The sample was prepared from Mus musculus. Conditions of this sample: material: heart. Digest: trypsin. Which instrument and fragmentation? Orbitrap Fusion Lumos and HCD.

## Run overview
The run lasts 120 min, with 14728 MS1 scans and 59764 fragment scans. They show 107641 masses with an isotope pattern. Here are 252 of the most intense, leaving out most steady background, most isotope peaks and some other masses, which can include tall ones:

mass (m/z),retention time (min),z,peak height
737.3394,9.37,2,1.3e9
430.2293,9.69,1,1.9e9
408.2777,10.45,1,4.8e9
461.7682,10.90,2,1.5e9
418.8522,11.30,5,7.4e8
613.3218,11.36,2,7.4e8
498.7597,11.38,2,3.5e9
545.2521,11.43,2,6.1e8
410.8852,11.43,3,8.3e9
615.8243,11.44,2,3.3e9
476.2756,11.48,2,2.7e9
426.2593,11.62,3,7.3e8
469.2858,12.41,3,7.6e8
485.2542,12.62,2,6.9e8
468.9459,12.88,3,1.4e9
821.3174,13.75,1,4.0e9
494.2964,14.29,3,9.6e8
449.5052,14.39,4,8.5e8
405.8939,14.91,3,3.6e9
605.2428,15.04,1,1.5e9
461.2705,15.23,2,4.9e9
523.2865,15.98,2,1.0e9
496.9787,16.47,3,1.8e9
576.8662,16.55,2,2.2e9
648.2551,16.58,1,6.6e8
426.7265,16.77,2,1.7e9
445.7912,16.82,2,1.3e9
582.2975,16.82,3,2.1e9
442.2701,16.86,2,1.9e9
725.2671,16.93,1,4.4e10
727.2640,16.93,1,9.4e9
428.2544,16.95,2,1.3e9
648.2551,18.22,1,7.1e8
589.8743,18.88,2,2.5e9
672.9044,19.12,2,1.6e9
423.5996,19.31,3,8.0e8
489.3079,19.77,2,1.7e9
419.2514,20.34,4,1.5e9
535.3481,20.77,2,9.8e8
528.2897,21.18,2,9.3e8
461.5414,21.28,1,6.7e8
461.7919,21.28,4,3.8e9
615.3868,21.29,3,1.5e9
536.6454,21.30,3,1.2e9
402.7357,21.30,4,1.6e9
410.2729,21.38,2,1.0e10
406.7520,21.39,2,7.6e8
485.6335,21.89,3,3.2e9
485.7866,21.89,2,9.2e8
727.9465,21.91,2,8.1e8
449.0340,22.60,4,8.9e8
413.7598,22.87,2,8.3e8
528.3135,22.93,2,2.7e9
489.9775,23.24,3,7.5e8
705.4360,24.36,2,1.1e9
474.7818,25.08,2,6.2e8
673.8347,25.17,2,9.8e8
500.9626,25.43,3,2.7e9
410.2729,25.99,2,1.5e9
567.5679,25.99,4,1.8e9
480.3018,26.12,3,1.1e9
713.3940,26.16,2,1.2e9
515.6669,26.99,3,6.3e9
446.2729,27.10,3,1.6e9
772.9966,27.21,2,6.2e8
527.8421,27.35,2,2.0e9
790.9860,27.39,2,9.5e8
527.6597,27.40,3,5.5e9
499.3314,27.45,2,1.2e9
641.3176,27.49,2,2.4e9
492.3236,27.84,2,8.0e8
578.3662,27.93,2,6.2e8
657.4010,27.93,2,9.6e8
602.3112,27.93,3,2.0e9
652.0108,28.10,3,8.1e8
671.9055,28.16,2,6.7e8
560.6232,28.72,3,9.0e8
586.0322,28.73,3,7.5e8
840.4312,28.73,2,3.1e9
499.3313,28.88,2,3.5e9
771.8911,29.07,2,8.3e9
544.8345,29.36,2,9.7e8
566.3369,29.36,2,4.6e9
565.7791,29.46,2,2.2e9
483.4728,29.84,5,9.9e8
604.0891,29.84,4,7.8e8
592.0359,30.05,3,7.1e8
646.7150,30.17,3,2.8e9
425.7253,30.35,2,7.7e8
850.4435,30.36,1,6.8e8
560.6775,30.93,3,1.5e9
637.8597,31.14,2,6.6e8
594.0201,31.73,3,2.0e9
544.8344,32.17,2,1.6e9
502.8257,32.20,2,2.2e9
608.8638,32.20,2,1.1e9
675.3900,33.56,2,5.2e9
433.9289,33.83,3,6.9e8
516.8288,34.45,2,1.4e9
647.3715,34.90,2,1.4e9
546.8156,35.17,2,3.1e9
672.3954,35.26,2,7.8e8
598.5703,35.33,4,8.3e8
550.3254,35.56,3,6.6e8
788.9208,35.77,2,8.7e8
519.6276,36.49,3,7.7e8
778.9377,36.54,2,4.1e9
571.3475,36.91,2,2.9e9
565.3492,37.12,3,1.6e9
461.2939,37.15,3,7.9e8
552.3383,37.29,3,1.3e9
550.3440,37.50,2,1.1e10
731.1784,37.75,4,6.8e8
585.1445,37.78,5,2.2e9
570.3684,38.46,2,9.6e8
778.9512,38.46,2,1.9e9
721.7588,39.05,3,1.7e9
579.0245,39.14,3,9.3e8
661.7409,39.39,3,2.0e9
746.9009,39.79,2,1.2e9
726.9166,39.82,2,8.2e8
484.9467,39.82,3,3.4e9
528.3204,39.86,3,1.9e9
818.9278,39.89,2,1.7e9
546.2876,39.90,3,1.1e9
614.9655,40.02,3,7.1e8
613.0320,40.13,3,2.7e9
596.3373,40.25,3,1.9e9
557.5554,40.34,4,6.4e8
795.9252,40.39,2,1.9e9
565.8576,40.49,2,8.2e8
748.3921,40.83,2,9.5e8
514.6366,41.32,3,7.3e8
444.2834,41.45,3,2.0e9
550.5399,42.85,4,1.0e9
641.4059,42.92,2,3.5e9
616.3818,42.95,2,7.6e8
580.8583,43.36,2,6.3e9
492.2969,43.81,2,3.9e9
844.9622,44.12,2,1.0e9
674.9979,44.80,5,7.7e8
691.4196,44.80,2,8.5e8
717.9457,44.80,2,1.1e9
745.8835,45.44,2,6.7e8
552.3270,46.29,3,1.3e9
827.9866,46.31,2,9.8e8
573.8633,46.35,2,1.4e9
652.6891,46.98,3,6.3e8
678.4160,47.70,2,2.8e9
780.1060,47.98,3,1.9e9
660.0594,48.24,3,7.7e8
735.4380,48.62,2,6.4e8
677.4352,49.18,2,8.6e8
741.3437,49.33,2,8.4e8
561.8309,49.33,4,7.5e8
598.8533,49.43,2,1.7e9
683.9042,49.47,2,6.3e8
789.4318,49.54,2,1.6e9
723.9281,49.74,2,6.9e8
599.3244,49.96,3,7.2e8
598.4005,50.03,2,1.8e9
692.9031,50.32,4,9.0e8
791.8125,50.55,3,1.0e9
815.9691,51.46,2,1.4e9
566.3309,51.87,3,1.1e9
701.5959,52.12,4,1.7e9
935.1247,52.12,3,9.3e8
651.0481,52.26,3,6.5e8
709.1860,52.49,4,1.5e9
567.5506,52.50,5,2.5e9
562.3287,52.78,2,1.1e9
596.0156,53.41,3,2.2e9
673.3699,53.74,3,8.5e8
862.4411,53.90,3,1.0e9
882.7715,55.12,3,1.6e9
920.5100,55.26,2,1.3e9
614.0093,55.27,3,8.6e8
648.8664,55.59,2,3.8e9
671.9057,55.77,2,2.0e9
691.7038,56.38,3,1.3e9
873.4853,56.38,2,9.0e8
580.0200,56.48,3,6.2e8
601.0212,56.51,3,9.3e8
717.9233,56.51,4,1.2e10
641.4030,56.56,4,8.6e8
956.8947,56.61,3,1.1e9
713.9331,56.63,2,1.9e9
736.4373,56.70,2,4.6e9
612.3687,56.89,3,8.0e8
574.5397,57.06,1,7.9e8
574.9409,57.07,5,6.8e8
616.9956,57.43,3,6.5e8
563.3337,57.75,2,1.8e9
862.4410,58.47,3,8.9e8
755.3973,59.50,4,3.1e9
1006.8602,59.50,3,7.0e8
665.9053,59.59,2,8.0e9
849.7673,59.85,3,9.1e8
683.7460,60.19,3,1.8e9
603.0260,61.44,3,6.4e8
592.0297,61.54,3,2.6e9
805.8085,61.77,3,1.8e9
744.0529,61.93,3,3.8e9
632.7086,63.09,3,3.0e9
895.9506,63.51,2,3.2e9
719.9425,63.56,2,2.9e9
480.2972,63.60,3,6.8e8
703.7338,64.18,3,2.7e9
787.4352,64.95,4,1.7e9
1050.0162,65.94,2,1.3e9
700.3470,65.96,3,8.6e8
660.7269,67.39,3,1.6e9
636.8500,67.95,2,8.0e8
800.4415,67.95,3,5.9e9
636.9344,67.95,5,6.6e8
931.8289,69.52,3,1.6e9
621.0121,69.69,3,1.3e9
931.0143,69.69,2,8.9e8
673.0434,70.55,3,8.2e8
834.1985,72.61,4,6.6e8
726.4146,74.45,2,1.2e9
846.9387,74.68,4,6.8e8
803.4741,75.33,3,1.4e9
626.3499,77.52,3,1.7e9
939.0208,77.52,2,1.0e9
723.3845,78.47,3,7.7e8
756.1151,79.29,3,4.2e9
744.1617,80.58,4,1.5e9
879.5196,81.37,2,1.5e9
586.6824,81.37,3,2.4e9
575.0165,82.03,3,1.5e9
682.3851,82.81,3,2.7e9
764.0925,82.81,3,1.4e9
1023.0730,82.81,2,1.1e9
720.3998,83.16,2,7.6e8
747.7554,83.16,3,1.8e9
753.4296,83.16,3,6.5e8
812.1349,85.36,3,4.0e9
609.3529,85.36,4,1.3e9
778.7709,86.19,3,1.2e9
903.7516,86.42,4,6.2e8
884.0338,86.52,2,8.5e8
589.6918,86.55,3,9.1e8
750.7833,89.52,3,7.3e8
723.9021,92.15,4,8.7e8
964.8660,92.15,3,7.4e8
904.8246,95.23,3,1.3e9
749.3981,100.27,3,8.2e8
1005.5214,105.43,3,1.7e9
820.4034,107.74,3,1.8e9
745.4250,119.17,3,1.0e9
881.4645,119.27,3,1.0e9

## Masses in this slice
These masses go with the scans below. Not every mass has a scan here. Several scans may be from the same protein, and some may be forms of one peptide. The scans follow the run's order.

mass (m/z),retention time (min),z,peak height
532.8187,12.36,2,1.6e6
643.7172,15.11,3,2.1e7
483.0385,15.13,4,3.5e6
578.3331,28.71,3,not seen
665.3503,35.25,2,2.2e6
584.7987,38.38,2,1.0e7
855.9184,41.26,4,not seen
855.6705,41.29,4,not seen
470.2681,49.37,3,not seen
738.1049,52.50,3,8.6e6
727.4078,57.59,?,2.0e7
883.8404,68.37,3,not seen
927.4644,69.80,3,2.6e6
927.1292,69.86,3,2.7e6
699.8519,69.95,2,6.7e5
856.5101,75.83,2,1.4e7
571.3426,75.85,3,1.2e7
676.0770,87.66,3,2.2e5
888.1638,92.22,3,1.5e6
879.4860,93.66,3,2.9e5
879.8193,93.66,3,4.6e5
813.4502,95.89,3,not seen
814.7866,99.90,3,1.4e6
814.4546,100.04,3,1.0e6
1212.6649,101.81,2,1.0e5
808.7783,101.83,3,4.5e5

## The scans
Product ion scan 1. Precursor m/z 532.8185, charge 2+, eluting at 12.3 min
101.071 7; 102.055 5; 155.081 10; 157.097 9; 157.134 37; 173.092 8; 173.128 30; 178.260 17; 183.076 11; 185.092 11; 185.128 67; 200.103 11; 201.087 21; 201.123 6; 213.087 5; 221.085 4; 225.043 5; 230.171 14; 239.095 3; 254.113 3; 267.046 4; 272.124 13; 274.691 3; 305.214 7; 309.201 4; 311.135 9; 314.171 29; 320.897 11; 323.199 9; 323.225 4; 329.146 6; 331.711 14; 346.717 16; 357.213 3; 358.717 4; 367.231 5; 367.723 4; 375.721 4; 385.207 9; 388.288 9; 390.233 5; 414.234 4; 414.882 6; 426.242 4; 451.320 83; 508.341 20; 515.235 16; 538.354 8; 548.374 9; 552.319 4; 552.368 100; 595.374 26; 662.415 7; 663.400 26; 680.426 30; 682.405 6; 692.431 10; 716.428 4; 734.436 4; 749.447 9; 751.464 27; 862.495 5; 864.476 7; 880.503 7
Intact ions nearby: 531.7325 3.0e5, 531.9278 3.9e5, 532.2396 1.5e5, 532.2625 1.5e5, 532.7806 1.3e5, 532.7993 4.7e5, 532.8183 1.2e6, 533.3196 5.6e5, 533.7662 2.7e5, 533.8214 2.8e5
Shortlist:
1. LAEAQTK[TMTpro]: 98%
Protein: Ribosome-binding protein 1 (Rrbp1, Q99PL5) (or a close relative)
Ion assignments:
- y2, 552.368
- y1, 451.320
- b2, 185.128
- a2, 157.134
- y3, 680.426
- b3, 314.171
- y4, 751.464
- y3-NH3, 663.400
- int(AE), 201.087
- int(AEA), 272.124
- int(AE-H2O), 183.076
- int(AQ), 200.103
- int(EAQ-H2O), 311.135
- b4, 385.207
- int(AE-CO), 173.092
- intact tag, 305.214
- immonium Q, 101.071
- y3-H2O, 662.415
- y5, 880.503
- int(EAQ), 329.146
- y5-H2O, 862.495
- y4-H2O++, 367.231
- immonium E, 102.055
- y4-NH3, 734.436
- y4-NH3++, 367.723
- int(AEA-H2O), 254.113
- a4, 357.213

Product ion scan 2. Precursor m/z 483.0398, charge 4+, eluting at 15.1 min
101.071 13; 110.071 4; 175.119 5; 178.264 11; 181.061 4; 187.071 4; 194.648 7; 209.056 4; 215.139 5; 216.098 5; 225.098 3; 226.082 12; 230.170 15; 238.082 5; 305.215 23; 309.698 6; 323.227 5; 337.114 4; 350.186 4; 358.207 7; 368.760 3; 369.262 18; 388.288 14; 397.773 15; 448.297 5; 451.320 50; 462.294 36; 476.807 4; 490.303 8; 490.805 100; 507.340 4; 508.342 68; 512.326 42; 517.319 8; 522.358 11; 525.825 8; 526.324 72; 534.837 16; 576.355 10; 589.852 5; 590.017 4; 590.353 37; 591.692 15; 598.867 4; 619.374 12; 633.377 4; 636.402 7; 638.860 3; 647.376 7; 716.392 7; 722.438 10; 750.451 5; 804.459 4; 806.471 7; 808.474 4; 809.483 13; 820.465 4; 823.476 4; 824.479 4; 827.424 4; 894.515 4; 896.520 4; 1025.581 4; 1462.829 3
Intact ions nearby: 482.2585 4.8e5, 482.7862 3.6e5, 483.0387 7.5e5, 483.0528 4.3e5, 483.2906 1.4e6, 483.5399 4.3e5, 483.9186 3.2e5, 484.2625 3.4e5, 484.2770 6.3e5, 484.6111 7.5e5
Shortlist:
1. [TMTpro]-K[TMTpro]GEGAQNQGK[TMTpro]: 99%
Protein: Ribosome-binding protein 1 (Rrbp1, Q99PL5)
Ion assignments:
- b4++, 490.805
- b5++, 526.324
- y2, 508.342
- y1, 451.320
- b6++, 590.353
- b3++, 462.294
- intact tag, 305.215
- b1++, 369.262
- b2++, 397.773
- immonium Q, 101.071
- y3-NH3, 619.374
- b5-H2O++, 517.319
- y3, 636.402
- b7++, 647.376
- int(GE), 187.071
- b7-NH3++, 638.860

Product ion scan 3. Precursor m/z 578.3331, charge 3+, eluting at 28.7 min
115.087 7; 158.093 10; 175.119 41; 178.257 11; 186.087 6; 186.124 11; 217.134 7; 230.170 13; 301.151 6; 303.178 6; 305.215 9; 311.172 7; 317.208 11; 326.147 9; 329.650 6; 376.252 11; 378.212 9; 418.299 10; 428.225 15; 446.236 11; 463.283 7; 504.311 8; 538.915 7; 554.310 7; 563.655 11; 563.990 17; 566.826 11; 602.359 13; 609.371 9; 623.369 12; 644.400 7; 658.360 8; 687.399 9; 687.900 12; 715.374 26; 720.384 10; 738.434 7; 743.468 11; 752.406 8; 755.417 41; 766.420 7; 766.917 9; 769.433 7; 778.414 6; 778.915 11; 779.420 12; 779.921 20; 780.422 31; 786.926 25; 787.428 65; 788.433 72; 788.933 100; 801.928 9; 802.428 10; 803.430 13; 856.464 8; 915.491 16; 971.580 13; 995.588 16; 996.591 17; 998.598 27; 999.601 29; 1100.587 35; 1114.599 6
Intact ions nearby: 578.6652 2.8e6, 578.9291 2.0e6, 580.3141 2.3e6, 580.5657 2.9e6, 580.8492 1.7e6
Shortlist:
1. [TMTpro]-SAR[Methyl]PFTPGLQGQR: 80%
Protein: Synaptopodin 2-like protein (Synpo2l, Q8BWB1), if the peptide is right
Ion assignments:
- y7, 755.417
- y1, 175.119
- y10, 1100.587
- b10++ isotope, 687.900
- b9++, 623.369
- b3++, 317.208
- b8++, 566.826
- y1-NH3, 158.093
- y7++, 378.212
- intact tag, 305.215
- b10++, 687.399
- y8, 856.464
- y6, 658.360
- b2, 463.283
- y2, 303.178

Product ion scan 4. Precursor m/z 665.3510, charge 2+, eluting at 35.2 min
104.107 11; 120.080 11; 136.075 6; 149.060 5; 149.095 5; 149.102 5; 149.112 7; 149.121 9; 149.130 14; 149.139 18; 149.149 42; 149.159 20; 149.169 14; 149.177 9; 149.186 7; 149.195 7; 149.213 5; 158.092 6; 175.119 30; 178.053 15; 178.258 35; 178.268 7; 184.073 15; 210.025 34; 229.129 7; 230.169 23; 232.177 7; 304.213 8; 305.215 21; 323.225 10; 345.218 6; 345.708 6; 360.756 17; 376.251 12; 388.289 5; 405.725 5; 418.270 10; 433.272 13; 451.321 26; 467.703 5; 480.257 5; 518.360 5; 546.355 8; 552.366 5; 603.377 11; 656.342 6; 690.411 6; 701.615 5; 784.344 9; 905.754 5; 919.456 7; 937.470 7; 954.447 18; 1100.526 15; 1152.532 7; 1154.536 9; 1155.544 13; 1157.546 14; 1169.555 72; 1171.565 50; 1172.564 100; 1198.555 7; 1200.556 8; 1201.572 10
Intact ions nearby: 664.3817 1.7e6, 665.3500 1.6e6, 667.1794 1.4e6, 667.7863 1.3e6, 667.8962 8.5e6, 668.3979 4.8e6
Shortlist:
1. [TMTpro]-AGLGSC[Carbamidomethyl]SFAR: 99%
Protein: Ran-binding protein 10 (Ranbp10, Q6VN19)
Ion assignments:
- y1, 175.119
- intact tag, 305.215
- y9, 954.447
- b2, 433.272
- b1, 376.251
- immonium F, 120.080
- b4, 603.377
- y7, 784.344
- b3, 546.355
- b7, 937.470
- b7-H2O, 919.456
- y2-NH3, 229.129
- parent-H2O++, 656.342
- b5, 690.411
- y1-NH3, 158.092
- y4, 480.257
- a3, 518.360

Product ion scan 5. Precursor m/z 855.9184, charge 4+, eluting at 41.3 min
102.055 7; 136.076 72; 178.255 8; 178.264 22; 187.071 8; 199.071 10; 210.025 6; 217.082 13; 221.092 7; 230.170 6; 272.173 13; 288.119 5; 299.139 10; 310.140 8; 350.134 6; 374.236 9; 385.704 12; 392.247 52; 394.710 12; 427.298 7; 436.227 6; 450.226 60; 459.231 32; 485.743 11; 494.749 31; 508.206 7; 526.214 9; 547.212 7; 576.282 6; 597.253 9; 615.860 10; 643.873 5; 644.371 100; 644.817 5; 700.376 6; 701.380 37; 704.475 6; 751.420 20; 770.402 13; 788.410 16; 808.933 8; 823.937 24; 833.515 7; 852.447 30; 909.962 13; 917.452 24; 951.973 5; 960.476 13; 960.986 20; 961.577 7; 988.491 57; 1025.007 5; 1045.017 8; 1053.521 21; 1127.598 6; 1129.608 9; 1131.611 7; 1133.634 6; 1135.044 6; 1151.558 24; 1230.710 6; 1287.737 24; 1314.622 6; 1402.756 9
Shortlist:
1. [TMTpro]-SPPDSEAYYGETDSDVDGPATQEK[TMTpro]PR picked at isotope +1: 99%
Protein: Synaptopodin 2-like protein (Synpo2l, Q8BWB1)
Ion assignments:
- y9++, 644.371
- immonium Y, 136.076
- b7, 988.491
- b1, 392.247
- b4, 701.380
- y13++, 852.447
- b8, 1151.558
- y9, 1287.737
- b6, 917.452
- y17++, 1053.521
- y15++ isotope, 960.986
- y11++, 751.420
- b5, 788.410
- int(SE), 217.082
- y2, 272.173
- b5-H2O, 770.402
- y15++, 960.476
- y14++, 909.962
- int(SE-H2O), 199.071
- y8++, 615.860
- int(PPDSEA), 597.253
- y10, 1402.756
- int(PPDSE), 526.214
- y12++, 808.933
- int(PPD), 310.140
- y17-NH3++, 1045.017
- int(GE), 187.071
- y4, 833.515
- immonium E, 102.055
- int(YG), 221.092
- y5, 961.577
- y3, 704.475
- b9, 1314.622
- y18++, 1135.044
- int(YGE), 350.134
- y8, 1230.710
- y16++, 1025.007
- int(SEA), 288.119
- y15-NH3++, 951.973

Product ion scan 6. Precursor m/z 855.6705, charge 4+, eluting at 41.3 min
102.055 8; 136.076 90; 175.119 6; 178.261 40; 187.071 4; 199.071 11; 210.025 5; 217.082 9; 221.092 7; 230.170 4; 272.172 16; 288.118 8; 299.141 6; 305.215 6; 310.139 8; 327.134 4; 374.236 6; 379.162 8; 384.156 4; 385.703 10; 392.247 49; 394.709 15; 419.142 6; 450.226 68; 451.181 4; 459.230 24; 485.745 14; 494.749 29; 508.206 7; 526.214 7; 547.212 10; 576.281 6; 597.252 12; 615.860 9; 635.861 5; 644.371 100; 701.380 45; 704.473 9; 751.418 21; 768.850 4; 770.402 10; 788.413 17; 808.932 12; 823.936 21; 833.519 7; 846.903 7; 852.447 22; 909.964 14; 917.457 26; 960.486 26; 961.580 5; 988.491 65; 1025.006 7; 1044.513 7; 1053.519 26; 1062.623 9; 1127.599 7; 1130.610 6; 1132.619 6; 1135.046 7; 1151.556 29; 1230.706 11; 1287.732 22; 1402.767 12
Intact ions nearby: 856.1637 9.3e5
Shortlist:
1. [TMTpro]-SPPDSEAYYGETDSDVDGPATQEK[TMTpro]PR: 99%
Protein: Synaptopodin 2-like protein (Synpo2l, Q8BWB1)
Ion assignments:
- y9++, 644.371
- immonium Y, 136.076
- b7, 988.491
- b1, 392.247
- b4, 701.380
- b8, 1151.556
- y17++, 1053.519
- b6, 917.457
- y15++, 960.486
- y13++, 852.447
- y9, 1287.732
- y11++, 751.418
- b5, 788.413
- y2, 272.172
- y14++, 909.964
- int(PPDSEA), 597.252
- y10, 1402.767
- y12++, 808.932
- int(SE-H2O), 199.071
- y8, 1230.706
- b5-H2O, 770.402
- y6, 1062.623
- y8++, 615.860
- int(SE), 217.082
- y3, 704.473
- immonium E, 102.055
- int(PPD), 310.139
- int(SEA), 288.118
- int(PPDSE), 526.214
- y16++, 1025.006
- y17-H2O++, 1044.513
- y18++, 1135.046
- y4, 833.519
- int(YG), 221.092
- intact tag, 305.215
- y1, 175.119
- int(TDSD), 419.142
- int(YY-CO), 299.141
- y5, 961.580
- y9-NH3++, 635.861
- int(GE), 187.071
- int(YY), 327.134
- int(YYG), 384.156
- int(SEAY), 451.181

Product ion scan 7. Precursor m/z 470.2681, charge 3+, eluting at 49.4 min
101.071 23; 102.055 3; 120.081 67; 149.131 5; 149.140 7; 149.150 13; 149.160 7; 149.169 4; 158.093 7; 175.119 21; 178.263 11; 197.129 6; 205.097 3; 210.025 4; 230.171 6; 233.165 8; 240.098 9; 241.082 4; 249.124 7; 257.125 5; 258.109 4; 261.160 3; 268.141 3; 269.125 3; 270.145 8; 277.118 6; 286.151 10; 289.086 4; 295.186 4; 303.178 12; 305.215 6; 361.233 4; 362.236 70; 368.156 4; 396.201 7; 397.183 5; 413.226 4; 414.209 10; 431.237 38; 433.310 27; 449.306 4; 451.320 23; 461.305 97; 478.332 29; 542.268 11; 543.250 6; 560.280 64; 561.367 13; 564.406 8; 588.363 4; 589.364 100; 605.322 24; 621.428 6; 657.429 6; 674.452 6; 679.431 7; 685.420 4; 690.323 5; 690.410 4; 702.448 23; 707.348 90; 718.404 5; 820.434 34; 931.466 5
Shortlist:
1. [TMTpro]-GVQLFEQQR: 99%
Protein: Synaptopodin 2-like protein (Synpo2l, Q8BWB1)
Ion assignments:
- b3, 589.364
- b2, 461.305
- y5, 707.348
- b1, 362.236
- immonium F, 120.081
- y4, 560.280
- y3, 431.237
- y6, 820.434
- a2, 433.310
- immonium Q, 101.071
- b4, 702.448
- y1, 175.119
- a3, 561.367
- y2, 303.178
- y4-H2O, 542.268
- y2-NH3, 286.151
- y3-NH3, 414.209
- int(EQ-H2O), 240.098
- int(LF-CO), 233.165
- int(FE-CO), 249.124
- y1-NH3, 158.093
- y4-NH3, 543.250
- int(FE), 277.118
- intact tag, 305.215
- a4, 674.452
- int(QQ), 257.125
- y5-NH3, 690.323
- y7-NH3, 931.466
- int(EQ), 258.109
- b4-NH3, 685.420
- y3-H2O, 413.226
- immonium E, 102.055
- int(LF), 261.160

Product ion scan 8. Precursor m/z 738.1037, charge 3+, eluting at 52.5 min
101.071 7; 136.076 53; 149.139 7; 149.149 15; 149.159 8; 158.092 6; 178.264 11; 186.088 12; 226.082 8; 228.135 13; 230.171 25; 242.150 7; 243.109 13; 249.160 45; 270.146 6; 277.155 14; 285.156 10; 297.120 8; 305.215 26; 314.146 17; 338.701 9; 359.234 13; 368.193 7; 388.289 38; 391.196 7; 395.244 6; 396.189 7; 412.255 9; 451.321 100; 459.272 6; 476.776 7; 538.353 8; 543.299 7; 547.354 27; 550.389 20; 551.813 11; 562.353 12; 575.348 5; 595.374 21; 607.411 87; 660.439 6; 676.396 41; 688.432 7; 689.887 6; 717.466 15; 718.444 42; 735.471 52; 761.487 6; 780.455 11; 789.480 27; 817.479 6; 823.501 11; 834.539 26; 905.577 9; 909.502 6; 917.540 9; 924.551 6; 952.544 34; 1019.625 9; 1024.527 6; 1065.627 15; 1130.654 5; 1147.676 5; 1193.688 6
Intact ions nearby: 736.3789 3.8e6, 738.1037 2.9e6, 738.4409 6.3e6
Shortlist:
1. YINK[TMTpro]EIQNAVQGVK[TMTpro]: 99%
Protein: Clusterin (Clu, Q06890)
Ion assignments:
- y1, 451.321
- y3, 607.411
- immonium Y, 136.076
- y4, 735.471
- a2, 249.160
- y4-NH3, 718.444
- int(NK[TMTpro]E), 676.396
- b5, 952.544
- int(INK[TMTpro]E), 789.480
- int(NK[TMTpro]), 547.354
- intact tag, 305.215
- y5, 834.539
- y2, 550.389
- int(QNA), 314.146
- b6, 1065.627
- b2, 277.155
- int(QN), 243.109
- int(IN), 228.135
- int(NA), 186.088
- int(K[TMTpro]E), 562.353
- b4, 823.501
- int(NAV), 285.156
- b4++, 412.255
- y7, 1019.625
- y6, 905.577
- b3, 391.196
- int(IQ), 242.150
- b5++, 476.776
- immonium Q, 101.071
- int(INK[TMTpro]), 660.439
- a5, 924.551
- b7, 1193.688
- int(NA-CO), 158.092
- b9++, 689.887
- y8, 1147.676
- y8-NH3, 1130.654

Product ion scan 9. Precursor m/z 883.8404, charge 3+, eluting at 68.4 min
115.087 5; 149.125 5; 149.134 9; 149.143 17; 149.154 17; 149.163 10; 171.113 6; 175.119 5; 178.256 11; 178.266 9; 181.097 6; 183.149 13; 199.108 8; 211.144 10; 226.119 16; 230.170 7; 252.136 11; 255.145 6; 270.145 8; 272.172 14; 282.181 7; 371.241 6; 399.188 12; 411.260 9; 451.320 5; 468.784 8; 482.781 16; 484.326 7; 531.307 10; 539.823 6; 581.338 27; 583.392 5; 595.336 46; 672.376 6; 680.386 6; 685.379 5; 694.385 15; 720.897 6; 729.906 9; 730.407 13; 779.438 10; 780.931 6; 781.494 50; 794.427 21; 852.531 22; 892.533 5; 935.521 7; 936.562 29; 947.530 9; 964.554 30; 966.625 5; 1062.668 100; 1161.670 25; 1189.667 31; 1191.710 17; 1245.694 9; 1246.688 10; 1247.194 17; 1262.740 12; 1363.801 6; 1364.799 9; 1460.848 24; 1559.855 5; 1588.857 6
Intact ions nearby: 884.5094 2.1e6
Shortlist:
1. [TMTpro]-RFSTPAPQPTAEPLAPTVLVPR: 99%
Protein: Synaptopodin 2-like protein (Synpo2l, Q8BWB1)
Ion assignments:
- y10, 1062.668
- y7, 781.494
- b8++, 595.336
- b8, 1189.667
- b6, 964.554
- a6, 936.562
- a8, 1161.670
- y14, 1460.848
- y8, 852.531
- b12++, 794.427
- y11, 1191.710
- int(PQ), 226.119
- b6++, 482.781
- b10++, 694.385
- y2, 272.172
- int(PL-CO), 183.149
- y21+++, 730.407
- y12, 1262.740
- int(PTAE), 399.188
- int(TPA-H2O), 252.136
- b7++, 531.307
- int(PL), 211.144
- b4-NH3, 779.438
- int(PTVL), 411.260
- b6-NH3, 947.530
- b11++, 729.906
- y13 isotope, 1364.799
- int(TPA), 270.145
- int(TP), 199.108
- int(PLA), 282.181
- y4, 484.326
- int(TP-H2O), 181.097
- b11-H2O++, 720.897
- y2-NH3, 255.145
- y13, 1363.801
- y3, 371.241
- int(TP-CO), 171.113
- y5, 583.392
- b10-H2O++, 685.379
- y1, 175.119

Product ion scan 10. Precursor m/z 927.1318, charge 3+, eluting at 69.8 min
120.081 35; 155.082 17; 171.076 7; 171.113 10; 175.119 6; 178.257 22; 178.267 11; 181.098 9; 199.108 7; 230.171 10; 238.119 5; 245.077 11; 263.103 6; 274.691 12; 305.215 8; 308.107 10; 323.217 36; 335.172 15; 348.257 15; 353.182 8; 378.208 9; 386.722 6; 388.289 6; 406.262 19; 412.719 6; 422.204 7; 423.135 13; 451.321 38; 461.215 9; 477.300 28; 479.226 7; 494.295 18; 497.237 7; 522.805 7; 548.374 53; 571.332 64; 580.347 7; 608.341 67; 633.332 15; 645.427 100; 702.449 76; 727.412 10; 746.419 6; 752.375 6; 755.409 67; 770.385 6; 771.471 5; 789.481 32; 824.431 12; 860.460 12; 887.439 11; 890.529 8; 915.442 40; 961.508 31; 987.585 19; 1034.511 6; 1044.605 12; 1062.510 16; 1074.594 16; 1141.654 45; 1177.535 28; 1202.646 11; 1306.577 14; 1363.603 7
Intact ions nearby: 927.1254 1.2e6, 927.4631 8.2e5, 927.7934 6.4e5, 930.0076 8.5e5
Shortlist:
1. [TMTpro]-TAMFC[Carbamidomethyl]FDEGSSTPGPTSGPPK[TMTpro]: 90%
Protein: Synaptopodin 2-like protein (Synpo2l, Q8BWB1)
Ion assignments:
- y3, 645.427
- y4, 702.449
- b3, 608.341
- b4, 755.409
- y9++, 571.332
- y2, 548.374
- y9, 1141.654
- b5, 915.442
- y1, 451.321
- y3++, 323.217
- immonium F, 120.081
- y5, 789.481
- b7, 1177.535
- b2, 477.300
- b1, 406.262
- y7, 987.585
- y7++, 494.295
- int(PG), 155.082
- b6, 1062.510
- b8, 1306.577
- int(C[Carbamidomethyl]FD), 423.135
- y2++, 274.691
- y8, 1044.605
- int(DE), 245.077
- a4, 727.412
- int(TP-CO), 171.113
- int(FC[Carbamidomethyl]), 308.107
- int(TP-H2O), 181.098
- y6, 890.529
- intact tag, 305.215
- int(TPGP), 353.182
- b9, 1363.603
- int(TP), 199.108
- a3, 580.347
- y8++, 522.805
- int(PGPTSG), 497.237
- int(FD), 263.103
- a6, 1034.511
- y5-H2O, 771.471

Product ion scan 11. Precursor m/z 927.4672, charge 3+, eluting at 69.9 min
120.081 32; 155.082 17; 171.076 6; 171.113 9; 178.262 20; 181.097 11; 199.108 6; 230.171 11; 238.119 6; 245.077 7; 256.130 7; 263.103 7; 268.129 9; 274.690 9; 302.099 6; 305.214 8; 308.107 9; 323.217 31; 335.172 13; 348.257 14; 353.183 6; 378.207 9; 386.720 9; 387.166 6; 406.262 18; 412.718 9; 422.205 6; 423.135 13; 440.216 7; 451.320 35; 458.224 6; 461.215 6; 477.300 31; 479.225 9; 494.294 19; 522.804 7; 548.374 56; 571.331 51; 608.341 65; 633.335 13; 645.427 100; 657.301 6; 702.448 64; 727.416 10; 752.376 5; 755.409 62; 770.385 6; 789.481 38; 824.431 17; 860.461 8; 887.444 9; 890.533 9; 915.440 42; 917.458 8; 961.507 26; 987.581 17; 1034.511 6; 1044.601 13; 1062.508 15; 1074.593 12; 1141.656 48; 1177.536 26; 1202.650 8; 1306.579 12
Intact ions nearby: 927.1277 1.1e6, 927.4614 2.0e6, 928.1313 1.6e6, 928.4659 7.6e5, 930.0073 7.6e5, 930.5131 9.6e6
Shortlist:
1. [TMTpro]-TAMFC[Carbamidomethyl]FDEGSSTPGPTSGPPK[TMTpro] picked at isotope +1: 90%
Protein: Synaptopodin 2-like protein (Synpo2l, Q8BWB1)
Ion assignments:
- y3, 645.427
- b3, 608.341
- y4, 702.448
- b4, 755.409
- y2, 548.374
- y9++, 571.331
- y9, 1141.656
- b5, 915.440
- y5, 789.481
- y1, 451.320
- immonium F, 120.081
- y3++, 323.217
- b2, 477.300
- b7, 1177.536
- y7++, 494.294
- b1, 406.262
- y7, 987.581
- int(PG), 155.082
- b6, 1062.508
- y8, 1044.601
- int(C[Carbamidomethyl]FD), 423.135
- b8, 1306.579
- int(TP-H2O), 181.097
- a4, 727.416
- int(TP-CO), 171.113
- a5, 887.444
- y6, 890.533
- y2++, 274.690
- int(FC[Carbamidomethyl]), 308.107
- intact tag, 305.214
- int(DE), 245.077
- y8++, 522.804
- int(FD), 263.103
- int(TPG), 256.130
- int(PGPTS), 440.216
- a6, 1034.511
- int(DEG), 302.099
- int(TPGP), 353.183
- int(TP), 199.108
- int(TPG-H2O), 238.119

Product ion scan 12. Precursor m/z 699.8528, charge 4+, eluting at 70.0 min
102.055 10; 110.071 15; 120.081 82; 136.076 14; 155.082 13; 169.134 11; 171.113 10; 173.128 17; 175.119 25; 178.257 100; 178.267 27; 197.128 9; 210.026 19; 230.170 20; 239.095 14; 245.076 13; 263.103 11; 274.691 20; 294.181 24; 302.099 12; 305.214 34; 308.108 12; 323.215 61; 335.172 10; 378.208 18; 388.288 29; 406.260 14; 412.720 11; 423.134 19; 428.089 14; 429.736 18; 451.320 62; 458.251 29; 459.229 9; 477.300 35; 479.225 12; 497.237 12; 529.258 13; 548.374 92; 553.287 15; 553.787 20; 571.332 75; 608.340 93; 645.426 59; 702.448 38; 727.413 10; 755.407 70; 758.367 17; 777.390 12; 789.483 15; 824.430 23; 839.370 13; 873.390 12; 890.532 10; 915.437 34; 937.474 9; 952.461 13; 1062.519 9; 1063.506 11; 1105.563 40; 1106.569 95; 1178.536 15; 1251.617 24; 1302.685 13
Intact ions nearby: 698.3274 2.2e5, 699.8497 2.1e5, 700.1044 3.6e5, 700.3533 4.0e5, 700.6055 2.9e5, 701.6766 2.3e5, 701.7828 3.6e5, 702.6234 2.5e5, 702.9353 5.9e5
Shortlist:
1. [TMTpro]-TAMFC[Carbamidomethyl]FDEGSSTP[Oxidation]GPTSGPPK[TMTpro] picked at isotope +1: 85%
2. [TMTpro]-TAMFC[Carbamidomethyl]FDEGSSTPGP[Oxidation]TSGPPK[TMTpro] picked at isotope +1: 5%
Protein: Synaptopodin 2-like protein (Synpo2l, Q8BWB1)
Ion assignments (first sequence):
- b3, 608.340
- y2, 548.374
- immonium F, 120.081
- b4, 755.407
- y1, 451.320
- y3++, 323.215
- y3, 645.426
- y4, 702.448
- b2, 477.300
- intact tag, 305.214
- b5, 915.437
- y2++, 274.691
- int(C[Carbamidomethyl]FD), 423.134
- y5, 789.483
- b1, 406.260
- int(GP), 155.082
- int(DE), 245.076
- int(DEG), 302.099
- int(FC[Carbamidomethyl]), 308.108
- int(FD), 263.103
- a4, 727.413
- y6, 890.532
- immonium E, 102.055
- b6, 1062.519

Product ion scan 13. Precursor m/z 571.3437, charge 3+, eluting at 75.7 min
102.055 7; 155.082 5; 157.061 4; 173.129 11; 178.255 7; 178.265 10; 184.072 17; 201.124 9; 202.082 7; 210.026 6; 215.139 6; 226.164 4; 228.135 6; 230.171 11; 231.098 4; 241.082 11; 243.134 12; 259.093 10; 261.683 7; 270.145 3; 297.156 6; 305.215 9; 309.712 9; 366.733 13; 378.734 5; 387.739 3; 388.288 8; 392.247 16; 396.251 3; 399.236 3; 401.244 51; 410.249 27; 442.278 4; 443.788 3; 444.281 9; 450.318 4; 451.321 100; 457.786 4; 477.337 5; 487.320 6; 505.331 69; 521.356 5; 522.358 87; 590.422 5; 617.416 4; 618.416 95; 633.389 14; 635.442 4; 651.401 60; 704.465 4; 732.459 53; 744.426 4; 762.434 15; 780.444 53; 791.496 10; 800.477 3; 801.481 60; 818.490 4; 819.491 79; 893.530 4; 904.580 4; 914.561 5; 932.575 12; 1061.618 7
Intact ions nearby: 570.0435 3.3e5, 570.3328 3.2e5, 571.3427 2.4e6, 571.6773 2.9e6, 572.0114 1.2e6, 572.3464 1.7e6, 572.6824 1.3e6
Shortlist:
1. [TMTpro]-SLLNSLEEAK[TMTpro]: 99%
Protein: Clusterin (Clu, Q06890)
Ion assignments:
- y1, 451.321
- b3, 618.416
- y2, 522.358
- b5, 819.491
- b2, 505.331
- y3, 651.401
- b5-H2O, 801.481
- b4, 732.459
- y4, 780.444
- int(NS-H2O), 184.072
- b1, 392.247
- y4-H2O, 762.434
- y3-H2O, 633.389
- int(LE), 243.134
- b6, 932.575
- int(EE-H2O), 241.082
- int(SL-CO), 173.129
- int(EE), 259.093
- a5, 791.496
- int(SL), 201.124
- intact tag, 305.215
- immonium E, 102.055
- b7, 1061.618
- int(NS), 202.082
- y2++, 261.683
- int(LN), 228.135
- b2-H2O, 487.320
- int(LE-CO), 215.139
- b6-H2O, 914.561
- a3, 590.422
- a2, 477.337
- a4, 704.465
- y5, 893.530
- y1++, 226.164
- a6, 904.580
- int(EE-CO), 231.098

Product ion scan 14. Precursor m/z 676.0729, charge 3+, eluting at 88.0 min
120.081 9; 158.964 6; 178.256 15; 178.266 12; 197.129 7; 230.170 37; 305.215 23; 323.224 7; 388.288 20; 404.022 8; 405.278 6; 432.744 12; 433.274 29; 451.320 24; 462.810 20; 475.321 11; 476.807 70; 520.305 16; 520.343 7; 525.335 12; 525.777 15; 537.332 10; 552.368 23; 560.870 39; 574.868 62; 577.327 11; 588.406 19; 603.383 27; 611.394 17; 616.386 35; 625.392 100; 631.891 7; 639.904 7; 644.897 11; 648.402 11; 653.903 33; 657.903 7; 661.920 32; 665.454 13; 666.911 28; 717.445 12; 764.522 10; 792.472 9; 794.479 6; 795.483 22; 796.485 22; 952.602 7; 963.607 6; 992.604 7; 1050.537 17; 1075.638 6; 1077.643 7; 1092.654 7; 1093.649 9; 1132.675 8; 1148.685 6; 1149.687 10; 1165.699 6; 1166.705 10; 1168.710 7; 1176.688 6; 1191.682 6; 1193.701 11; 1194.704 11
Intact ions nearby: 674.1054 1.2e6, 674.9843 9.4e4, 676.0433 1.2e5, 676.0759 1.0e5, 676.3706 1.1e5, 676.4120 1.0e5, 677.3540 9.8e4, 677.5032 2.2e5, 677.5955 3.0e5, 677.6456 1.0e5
Shortlist:
1. [TMTpro]-GIIEM[Oxidation]ADLVVITK[TMTpro]: 90%
Protein: Methylmalonic aciduria type A homolog, mitochondrial (Mmaa, Q8C7H1)
Ion assignments:
- y1, 451.320
- intact tag, 305.215
- y2, 552.368
- b3, 588.406
- y3, 665.454
- b4, 717.445
- b2, 475.321
- y4, 764.522

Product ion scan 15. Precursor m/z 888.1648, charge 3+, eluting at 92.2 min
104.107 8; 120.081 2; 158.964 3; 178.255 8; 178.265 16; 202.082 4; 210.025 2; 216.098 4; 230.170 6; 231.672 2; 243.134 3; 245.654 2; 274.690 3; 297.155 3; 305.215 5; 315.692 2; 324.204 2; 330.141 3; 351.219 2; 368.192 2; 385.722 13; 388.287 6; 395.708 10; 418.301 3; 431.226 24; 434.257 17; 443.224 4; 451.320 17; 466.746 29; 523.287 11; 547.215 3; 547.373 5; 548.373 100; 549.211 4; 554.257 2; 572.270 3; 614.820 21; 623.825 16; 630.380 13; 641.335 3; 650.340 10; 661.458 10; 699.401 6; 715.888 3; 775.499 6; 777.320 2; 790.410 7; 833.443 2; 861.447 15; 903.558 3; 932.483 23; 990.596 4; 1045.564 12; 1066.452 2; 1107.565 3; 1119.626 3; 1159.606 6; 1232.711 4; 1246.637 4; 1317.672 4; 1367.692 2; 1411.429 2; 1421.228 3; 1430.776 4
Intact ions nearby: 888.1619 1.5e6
Shortlist:
1. [TMTpro]-EPVC[Carbamidomethyl]AALNSAILESQNLPK[TMTpro]: 99%
Protein: Ran-binding protein 10 (Ranbp10, Q6VN19)
Ion assignments:
- y2, 548.373
- b6, 932.483
- b1, 434.257
- y1, 451.320
- b5, 861.447
- b3, 630.380
- b7, 1045.564
- y3, 661.458
- b4, 790.410
- y4, 775.499
- b8, 1159.606
- intact tag, 305.215
- int(NS), 202.082
- int(SQNL), 443.224
- y6, 990.596
- b11, 1430.776
- y8, 1232.711
- b9, 1246.637
- int(SQ), 216.098
- b10, 1317.672
- y5, 903.558
- int(SQN), 330.141
- y7, 1119.626
- int(LE), 243.134
- y2++, 274.690

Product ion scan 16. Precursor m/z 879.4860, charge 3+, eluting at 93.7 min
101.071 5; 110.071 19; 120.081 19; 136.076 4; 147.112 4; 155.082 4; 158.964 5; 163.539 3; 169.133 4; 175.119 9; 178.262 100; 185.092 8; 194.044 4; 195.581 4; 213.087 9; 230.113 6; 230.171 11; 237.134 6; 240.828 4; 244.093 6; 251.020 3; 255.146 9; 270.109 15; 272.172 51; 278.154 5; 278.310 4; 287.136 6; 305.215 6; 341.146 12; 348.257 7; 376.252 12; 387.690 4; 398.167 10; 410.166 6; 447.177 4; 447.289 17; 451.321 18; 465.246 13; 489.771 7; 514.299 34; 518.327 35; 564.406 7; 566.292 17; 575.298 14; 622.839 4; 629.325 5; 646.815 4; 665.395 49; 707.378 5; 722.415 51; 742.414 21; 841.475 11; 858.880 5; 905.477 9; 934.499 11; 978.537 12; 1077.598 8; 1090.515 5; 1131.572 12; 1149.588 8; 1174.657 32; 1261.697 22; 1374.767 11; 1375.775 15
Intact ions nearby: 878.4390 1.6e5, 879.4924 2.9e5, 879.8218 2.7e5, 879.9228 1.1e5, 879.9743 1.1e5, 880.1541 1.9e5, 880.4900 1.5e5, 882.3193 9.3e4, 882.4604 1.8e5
Shortlist:
1. [TMTpro]-AAAFGPDQSLLSPVHVLDLEPR: 99%
Protein: Alpha-ketoglutarate-dependent dioxygenase alkB homolog 7, mitochondrial (Alkbh7, Q9D6Z0)
Ion assignments:
- b5, 722.415
- y2, 272.172
- b4, 665.395
- b3, 518.327
- y4, 514.299
- y10, 1174.657
- y11, 1261.697
- y6, 742.414
- immonium F, 120.081
- immonium H, 110.071
- b2, 447.289
- int(GPD), 270.109
- y12 isotope, 1375.775
- int(HVLD), 465.246
- y8, 978.537
- b1, 376.252
- int(PDQ), 341.146
- b9-H2O, 1131.572
- y12, 1374.767
- b7, 934.499
- y7, 841.475
- int(GPDQ), 398.167
- y2-NH3, 255.146
- y1, 175.119
- int(PD), 213.087
- b9, 1149.588
- int(SP), 185.092
- y9, 1077.598
- y8++, 489.771
- a1, 348.257
- int(VH), 237.134
- intact tag, 305.215
- int(DQ), 244.093
- immonium Q, 101.071
- y5, 629.325
- y11-NH3++, 622.839
- int(GP), 155.082

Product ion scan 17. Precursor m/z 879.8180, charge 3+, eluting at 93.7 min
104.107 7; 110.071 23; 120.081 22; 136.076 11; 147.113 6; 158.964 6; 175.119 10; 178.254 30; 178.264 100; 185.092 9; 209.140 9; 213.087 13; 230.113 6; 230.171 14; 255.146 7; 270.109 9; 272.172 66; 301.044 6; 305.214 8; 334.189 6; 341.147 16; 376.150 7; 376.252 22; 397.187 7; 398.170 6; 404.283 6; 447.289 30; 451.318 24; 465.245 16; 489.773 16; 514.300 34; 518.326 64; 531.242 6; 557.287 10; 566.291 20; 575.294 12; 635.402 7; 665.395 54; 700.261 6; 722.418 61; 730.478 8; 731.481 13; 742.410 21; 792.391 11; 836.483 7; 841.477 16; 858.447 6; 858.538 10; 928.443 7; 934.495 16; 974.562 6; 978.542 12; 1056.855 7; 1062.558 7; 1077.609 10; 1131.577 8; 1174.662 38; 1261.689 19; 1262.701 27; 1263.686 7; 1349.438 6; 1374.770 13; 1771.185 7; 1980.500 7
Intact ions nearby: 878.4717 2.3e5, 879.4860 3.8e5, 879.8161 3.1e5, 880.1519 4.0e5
Shortlist:
1. [TMTpro]-AAAFGPDQSLLSPVHVLDLEPR picked at isotope +1: 99%
Protein: Alpha-ketoglutarate-dependent dioxygenase alkB homolog 7, mitochondrial (Alkbh7, Q9D6Z0)
Ion assignments:
- y2, 272.172
- b3, 518.326
- b5, 722.418
- b4, 665.395
- y10, 1174.662
- y4, 514.300
- b2, 447.289
- y11 isotope, 1262.701
- immonium H, 110.071
- immonium F, 120.081
- b1, 376.252
- y6, 742.410
- y11, 1261.689
- y8++, 489.773
- b7, 934.495
- y7, 841.477
- int(PDQ), 341.147
- int(HVLD), 465.245
- int(PD), 213.087
- y12, 1374.770
- y8, 978.542
- y1, 175.119
- y9, 1077.609
- int(SP), 185.092
- int(GPD), 270.109
- b9-H2O, 1131.577
- intact tag, 305.214
- b8, 1062.558
- y2-NH3, 255.146
- int(GPDQ), 398.170
- int(PVH), 334.189

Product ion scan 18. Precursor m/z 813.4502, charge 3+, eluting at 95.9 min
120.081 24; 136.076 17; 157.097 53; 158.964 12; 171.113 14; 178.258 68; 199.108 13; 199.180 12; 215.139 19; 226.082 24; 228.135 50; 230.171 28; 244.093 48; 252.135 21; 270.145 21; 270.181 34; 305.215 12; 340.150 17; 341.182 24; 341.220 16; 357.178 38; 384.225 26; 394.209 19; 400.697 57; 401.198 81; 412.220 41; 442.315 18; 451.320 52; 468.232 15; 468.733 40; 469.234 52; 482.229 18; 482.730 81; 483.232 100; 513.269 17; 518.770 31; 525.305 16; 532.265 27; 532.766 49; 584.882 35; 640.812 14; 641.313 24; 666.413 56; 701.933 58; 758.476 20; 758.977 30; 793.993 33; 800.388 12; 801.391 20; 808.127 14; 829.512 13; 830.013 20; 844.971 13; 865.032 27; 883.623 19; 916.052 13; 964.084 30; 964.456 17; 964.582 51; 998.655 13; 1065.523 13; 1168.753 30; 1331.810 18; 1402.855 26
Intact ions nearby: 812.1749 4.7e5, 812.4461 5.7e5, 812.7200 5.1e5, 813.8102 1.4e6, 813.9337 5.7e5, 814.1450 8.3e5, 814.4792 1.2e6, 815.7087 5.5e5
Shortlist:
1. [Acetyl]-SDEIFSTTLAYTK[TMTpro]SPK[TMTpro]: 90%
Protein: Microtubule-associated protein 9 (Map9, Q3TRR0)
Ion assignments:
- y7++, 701.933
- y6++, 666.413
- y1, 451.320
- y5++, 584.882
- y8++ isotope, 758.977
- y5, 1168.753
- y7, 1402.855
- immonium F, 120.081
- y8++, 758.476
- y6, 1331.810
- immonium Y, 136.076
- intact tag, 305.215

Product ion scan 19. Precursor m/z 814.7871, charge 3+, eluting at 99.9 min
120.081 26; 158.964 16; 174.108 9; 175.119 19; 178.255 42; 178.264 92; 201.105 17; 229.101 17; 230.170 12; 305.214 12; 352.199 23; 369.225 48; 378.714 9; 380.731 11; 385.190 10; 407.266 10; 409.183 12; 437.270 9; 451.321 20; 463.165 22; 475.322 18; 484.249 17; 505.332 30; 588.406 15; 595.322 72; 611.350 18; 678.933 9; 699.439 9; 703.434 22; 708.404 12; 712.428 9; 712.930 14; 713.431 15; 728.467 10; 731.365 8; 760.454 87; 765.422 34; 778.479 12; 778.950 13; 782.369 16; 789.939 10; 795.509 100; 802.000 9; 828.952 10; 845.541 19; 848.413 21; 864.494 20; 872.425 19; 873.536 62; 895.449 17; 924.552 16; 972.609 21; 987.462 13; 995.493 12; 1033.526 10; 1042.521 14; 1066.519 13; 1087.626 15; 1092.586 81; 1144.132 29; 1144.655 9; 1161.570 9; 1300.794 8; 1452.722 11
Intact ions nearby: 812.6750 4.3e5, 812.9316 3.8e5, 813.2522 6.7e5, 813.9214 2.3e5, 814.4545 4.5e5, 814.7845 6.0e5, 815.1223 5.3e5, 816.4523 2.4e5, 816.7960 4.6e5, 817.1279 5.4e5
Shortlist:
1. [TMTpro]-GLLDGLVN[Deamidated]GSTPM[Oxidation]VGIPEPPR picked at isotope +2: 75%
2. [TMTpro]-GLLDGLVNGSTPM[Oxidation]VGIPEPPR picked at isotope +3: 10%
Protein: Synaptopodin 2-like protein (Synpo2l, Q8BWB1)
Ion assignments (first sequence):
- b5, 760.454
- y5, 595.322
- b6, 873.536
- y3, 369.225
- y7, 765.422
- y3-NH3, 352.199
- b4, 703.434
- b7, 972.609
- y8, 864.494
- y1, 175.119
- a6, 845.541
- b2, 475.322
- b8, 1087.626
- b3, 588.406
- y6, 708.404
- intact tag, 305.214
- b9, 1144.655

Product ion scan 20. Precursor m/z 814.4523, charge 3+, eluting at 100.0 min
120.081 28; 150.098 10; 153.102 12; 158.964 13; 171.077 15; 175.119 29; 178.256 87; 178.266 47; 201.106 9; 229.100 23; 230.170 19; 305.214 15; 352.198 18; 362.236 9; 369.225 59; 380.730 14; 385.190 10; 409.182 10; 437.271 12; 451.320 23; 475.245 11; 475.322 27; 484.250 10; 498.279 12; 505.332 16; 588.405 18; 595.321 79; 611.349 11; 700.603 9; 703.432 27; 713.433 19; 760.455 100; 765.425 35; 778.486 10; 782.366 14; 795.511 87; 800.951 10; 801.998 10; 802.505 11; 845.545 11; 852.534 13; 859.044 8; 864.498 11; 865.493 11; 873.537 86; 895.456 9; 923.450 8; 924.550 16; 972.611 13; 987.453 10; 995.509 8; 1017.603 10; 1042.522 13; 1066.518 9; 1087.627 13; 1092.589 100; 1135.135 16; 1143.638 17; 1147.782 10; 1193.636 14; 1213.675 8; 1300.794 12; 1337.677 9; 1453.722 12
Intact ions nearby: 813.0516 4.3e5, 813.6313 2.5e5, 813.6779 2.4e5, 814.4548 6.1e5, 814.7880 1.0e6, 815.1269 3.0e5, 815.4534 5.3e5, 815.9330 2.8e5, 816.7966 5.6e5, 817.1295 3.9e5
Shortlist:
1. [TMTpro]-GLLDGLVN[Deamidated]GSTPM[Oxidation]VGIPEPPR picked at isotope +1: 45%
2. [TMTpro]-GLLDGLVNGSTPM[Oxidation]VGIPEPPR picked at isotope +2: 40%
Protein: Synaptopodin 2-like protein (Synpo2l, Q8BWB1)
Ion assignments (first sequence):
- b5, 760.455
- b6, 873.537
- y5, 595.321
- y3, 369.225
- y7, 765.425
- y1, 175.119
- b4, 703.432
- b2, 475.322
- y3-NH3, 352.198
- b3, 588.405
- intact tag, 305.214
- b7, 972.611
- b8, 1087.627
- a6, 845.545
- y8, 864.498
- b1, 362.236
- b10-H2O, 1213.675

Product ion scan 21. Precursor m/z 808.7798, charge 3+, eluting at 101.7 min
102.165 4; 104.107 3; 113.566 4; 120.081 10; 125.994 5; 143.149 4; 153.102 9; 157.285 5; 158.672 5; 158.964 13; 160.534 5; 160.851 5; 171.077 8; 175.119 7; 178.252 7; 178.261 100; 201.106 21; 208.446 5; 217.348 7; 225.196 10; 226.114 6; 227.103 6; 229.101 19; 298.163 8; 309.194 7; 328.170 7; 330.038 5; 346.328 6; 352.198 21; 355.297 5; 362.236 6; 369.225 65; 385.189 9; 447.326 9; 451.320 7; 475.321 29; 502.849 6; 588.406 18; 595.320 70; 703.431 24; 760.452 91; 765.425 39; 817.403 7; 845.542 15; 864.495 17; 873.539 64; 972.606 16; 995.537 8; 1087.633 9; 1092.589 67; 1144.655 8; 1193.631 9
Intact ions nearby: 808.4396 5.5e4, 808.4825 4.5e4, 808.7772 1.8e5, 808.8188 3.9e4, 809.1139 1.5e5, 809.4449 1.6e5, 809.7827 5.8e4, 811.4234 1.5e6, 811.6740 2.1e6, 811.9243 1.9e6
Shortlist:
1. [TMTpro]-GLLDGLVN[Deamidated]GSTPMVGIPEPPR: 90%
Protein: Synaptopodin 2-like protein (Synpo2l, Q8BWB1)
Ion assignments:
- b5, 760.452
- y5, 595.320
- y10, 1092.589
- y3, 369.225
- b6, 873.539
- y7, 765.425
- b2, 475.321
- b4, 703.431
- int(PM-CO), 201.106
- y3-NH3, 352.198
- int(PM), 229.101
- b3, 588.406
- y8, 864.495
- b7, 972.606
- a6, 845.542
- int(PMVG), 385.189
- b8, 1087.633
- y11, 1193.631
- a2, 447.326
- y5++, 298.163
- b9, 1144.655
- y9, 995.537
- y1, 175.119
- int(PMV), 328.170
- int(PE), 227.103
- b1, 362.236

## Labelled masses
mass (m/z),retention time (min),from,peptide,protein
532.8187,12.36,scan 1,LAEAQTK[TMTpro],Rrbp1 (or a close relative)
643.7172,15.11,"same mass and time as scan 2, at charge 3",[TMTpro]-K[TMTpro]GEGAQNQGK[TMTpro],Rrbp1
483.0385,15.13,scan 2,[TMTpro]-K[TMTpro]GEGAQNQGK[TMTpro],Rrbp1
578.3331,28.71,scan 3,[TMTpro]-SAR[Methyl]PFTPGLQGQR (uncertain),"Synpo2l, if the peptide is right"
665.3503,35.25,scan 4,[TMTpro]-AGLGSC[Carbamidomethyl]SFAR,Ranbp10
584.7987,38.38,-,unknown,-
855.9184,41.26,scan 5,[TMTpro]-SPPDSEAYYGETDSDVDGPATQEK[TMTpro]PR picked at isotope +1,Synpo2l
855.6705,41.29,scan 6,[TMTpro]-SPPDSEAYYGETDSDVDGPATQEK[TMTpro]PR,Synpo2l
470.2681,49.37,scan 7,[TMTpro]-GVQLFEQQR,Synpo2l
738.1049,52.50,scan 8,YINK[TMTpro]EIQNAVQGVK[TMTpro],Clu
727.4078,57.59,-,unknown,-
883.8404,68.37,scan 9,[TMTpro]-RFSTPAPQPTAEPLAPTVLVPR,Synpo2l
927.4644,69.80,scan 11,[TMTpro]-TAMFC[Carbamidomethyl]FDEGSSTPGPTSGPPK[TMTpro] picked at isotope +1,Synpo2l
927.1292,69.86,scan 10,[TMTpro]-TAMFC[Carbamidomethyl]FDEGSSTPGPTSGPPK[TMTpro],Synpo2l
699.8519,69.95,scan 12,[TMTpro]-TAMFC[Carbamidomethyl]FDEGSSTP[Oxidation]GPTSGPPK[TMTpro] picked at isotope +1 (site uncertain),Synpo2l
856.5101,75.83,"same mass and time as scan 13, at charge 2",[TMTpro]-SLLNSLEEAK[TMTpro],Clu
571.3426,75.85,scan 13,[TMTpro]-SLLNSLEEAK[TMTpro],Clu
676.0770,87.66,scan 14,[TMTpro]-GIIEM[Oxidation]ADLVVITK[TMTpro],Mmaa
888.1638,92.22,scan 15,[TMTpro]-EPVC[Carbamidomethyl]AALNSAILESQNLPK[TMTpro],Ranbp10
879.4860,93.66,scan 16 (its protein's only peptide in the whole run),[TMTpro]-AAAFGPDQSLLSPVHVLDLEPR,Alkbh7 (rests on one peptide)
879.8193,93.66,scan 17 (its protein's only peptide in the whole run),[TMTpro]-AAAFGPDQSLLSPVHVLDLEPR picked at isotope +1,Alkbh7 (rests on one peptide)
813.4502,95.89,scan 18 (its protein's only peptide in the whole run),[Acetyl]-SDEIFSTTLAYTK[TMTpro]SPK[TMTpro],Map9 (rests on one peptide)
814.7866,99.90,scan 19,[TMTpro]-GLLDGLVN[Deamidated]GSTPM[Oxidation]VGIPEPPR picked at isotope +2 (uncertain),Synpo2l
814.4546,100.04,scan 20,[TMTpro]-GLLDGLVN[Deamidated]GSTPM[Oxidation]VGIPEPPR picked at isotope +1 (uncertain),Synpo2l
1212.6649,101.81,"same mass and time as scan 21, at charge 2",[TMTpro]-GLLDGLVN[Deamidated]GSTPMVGIPEPPR,Synpo2l
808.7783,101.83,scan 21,[TMTpro]-GLLDGLVN[Deamidated]GSTPMVGIPEPPR,Synpo2l

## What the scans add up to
- Scans 1 and 2: 2 peptides of Ribosome-binding protein 1 (Rrbp1, Q99PL5). These scans cover residues 210-219 and 1258-1264 of its 1605 residues. 1 of the peptides could also come from a close relative.
- Scans 4 and 15: 2 peptides of Ran-binding protein 10 (Ranbp10, Q6VN19). These scans cover residues 566-584 and 605-614 of its 620 residues.
- Scans 5, 6, 7, 9, 10, 11, 12, 19, 20 and 21: 5 peptides of Synaptopodin 2-like protein (Synpo2l, Q8BWB1). These scans cover residues 127-152, 384-392, 730-750, 859-879 and 888-909 of its 975 residues. Scan 3 may belong here too.
- Scans 8 and 13: 2 peptides of Clusterin (Clu, Q06890). These scans cover residues 40-53 and 68-77 of its 448 residues.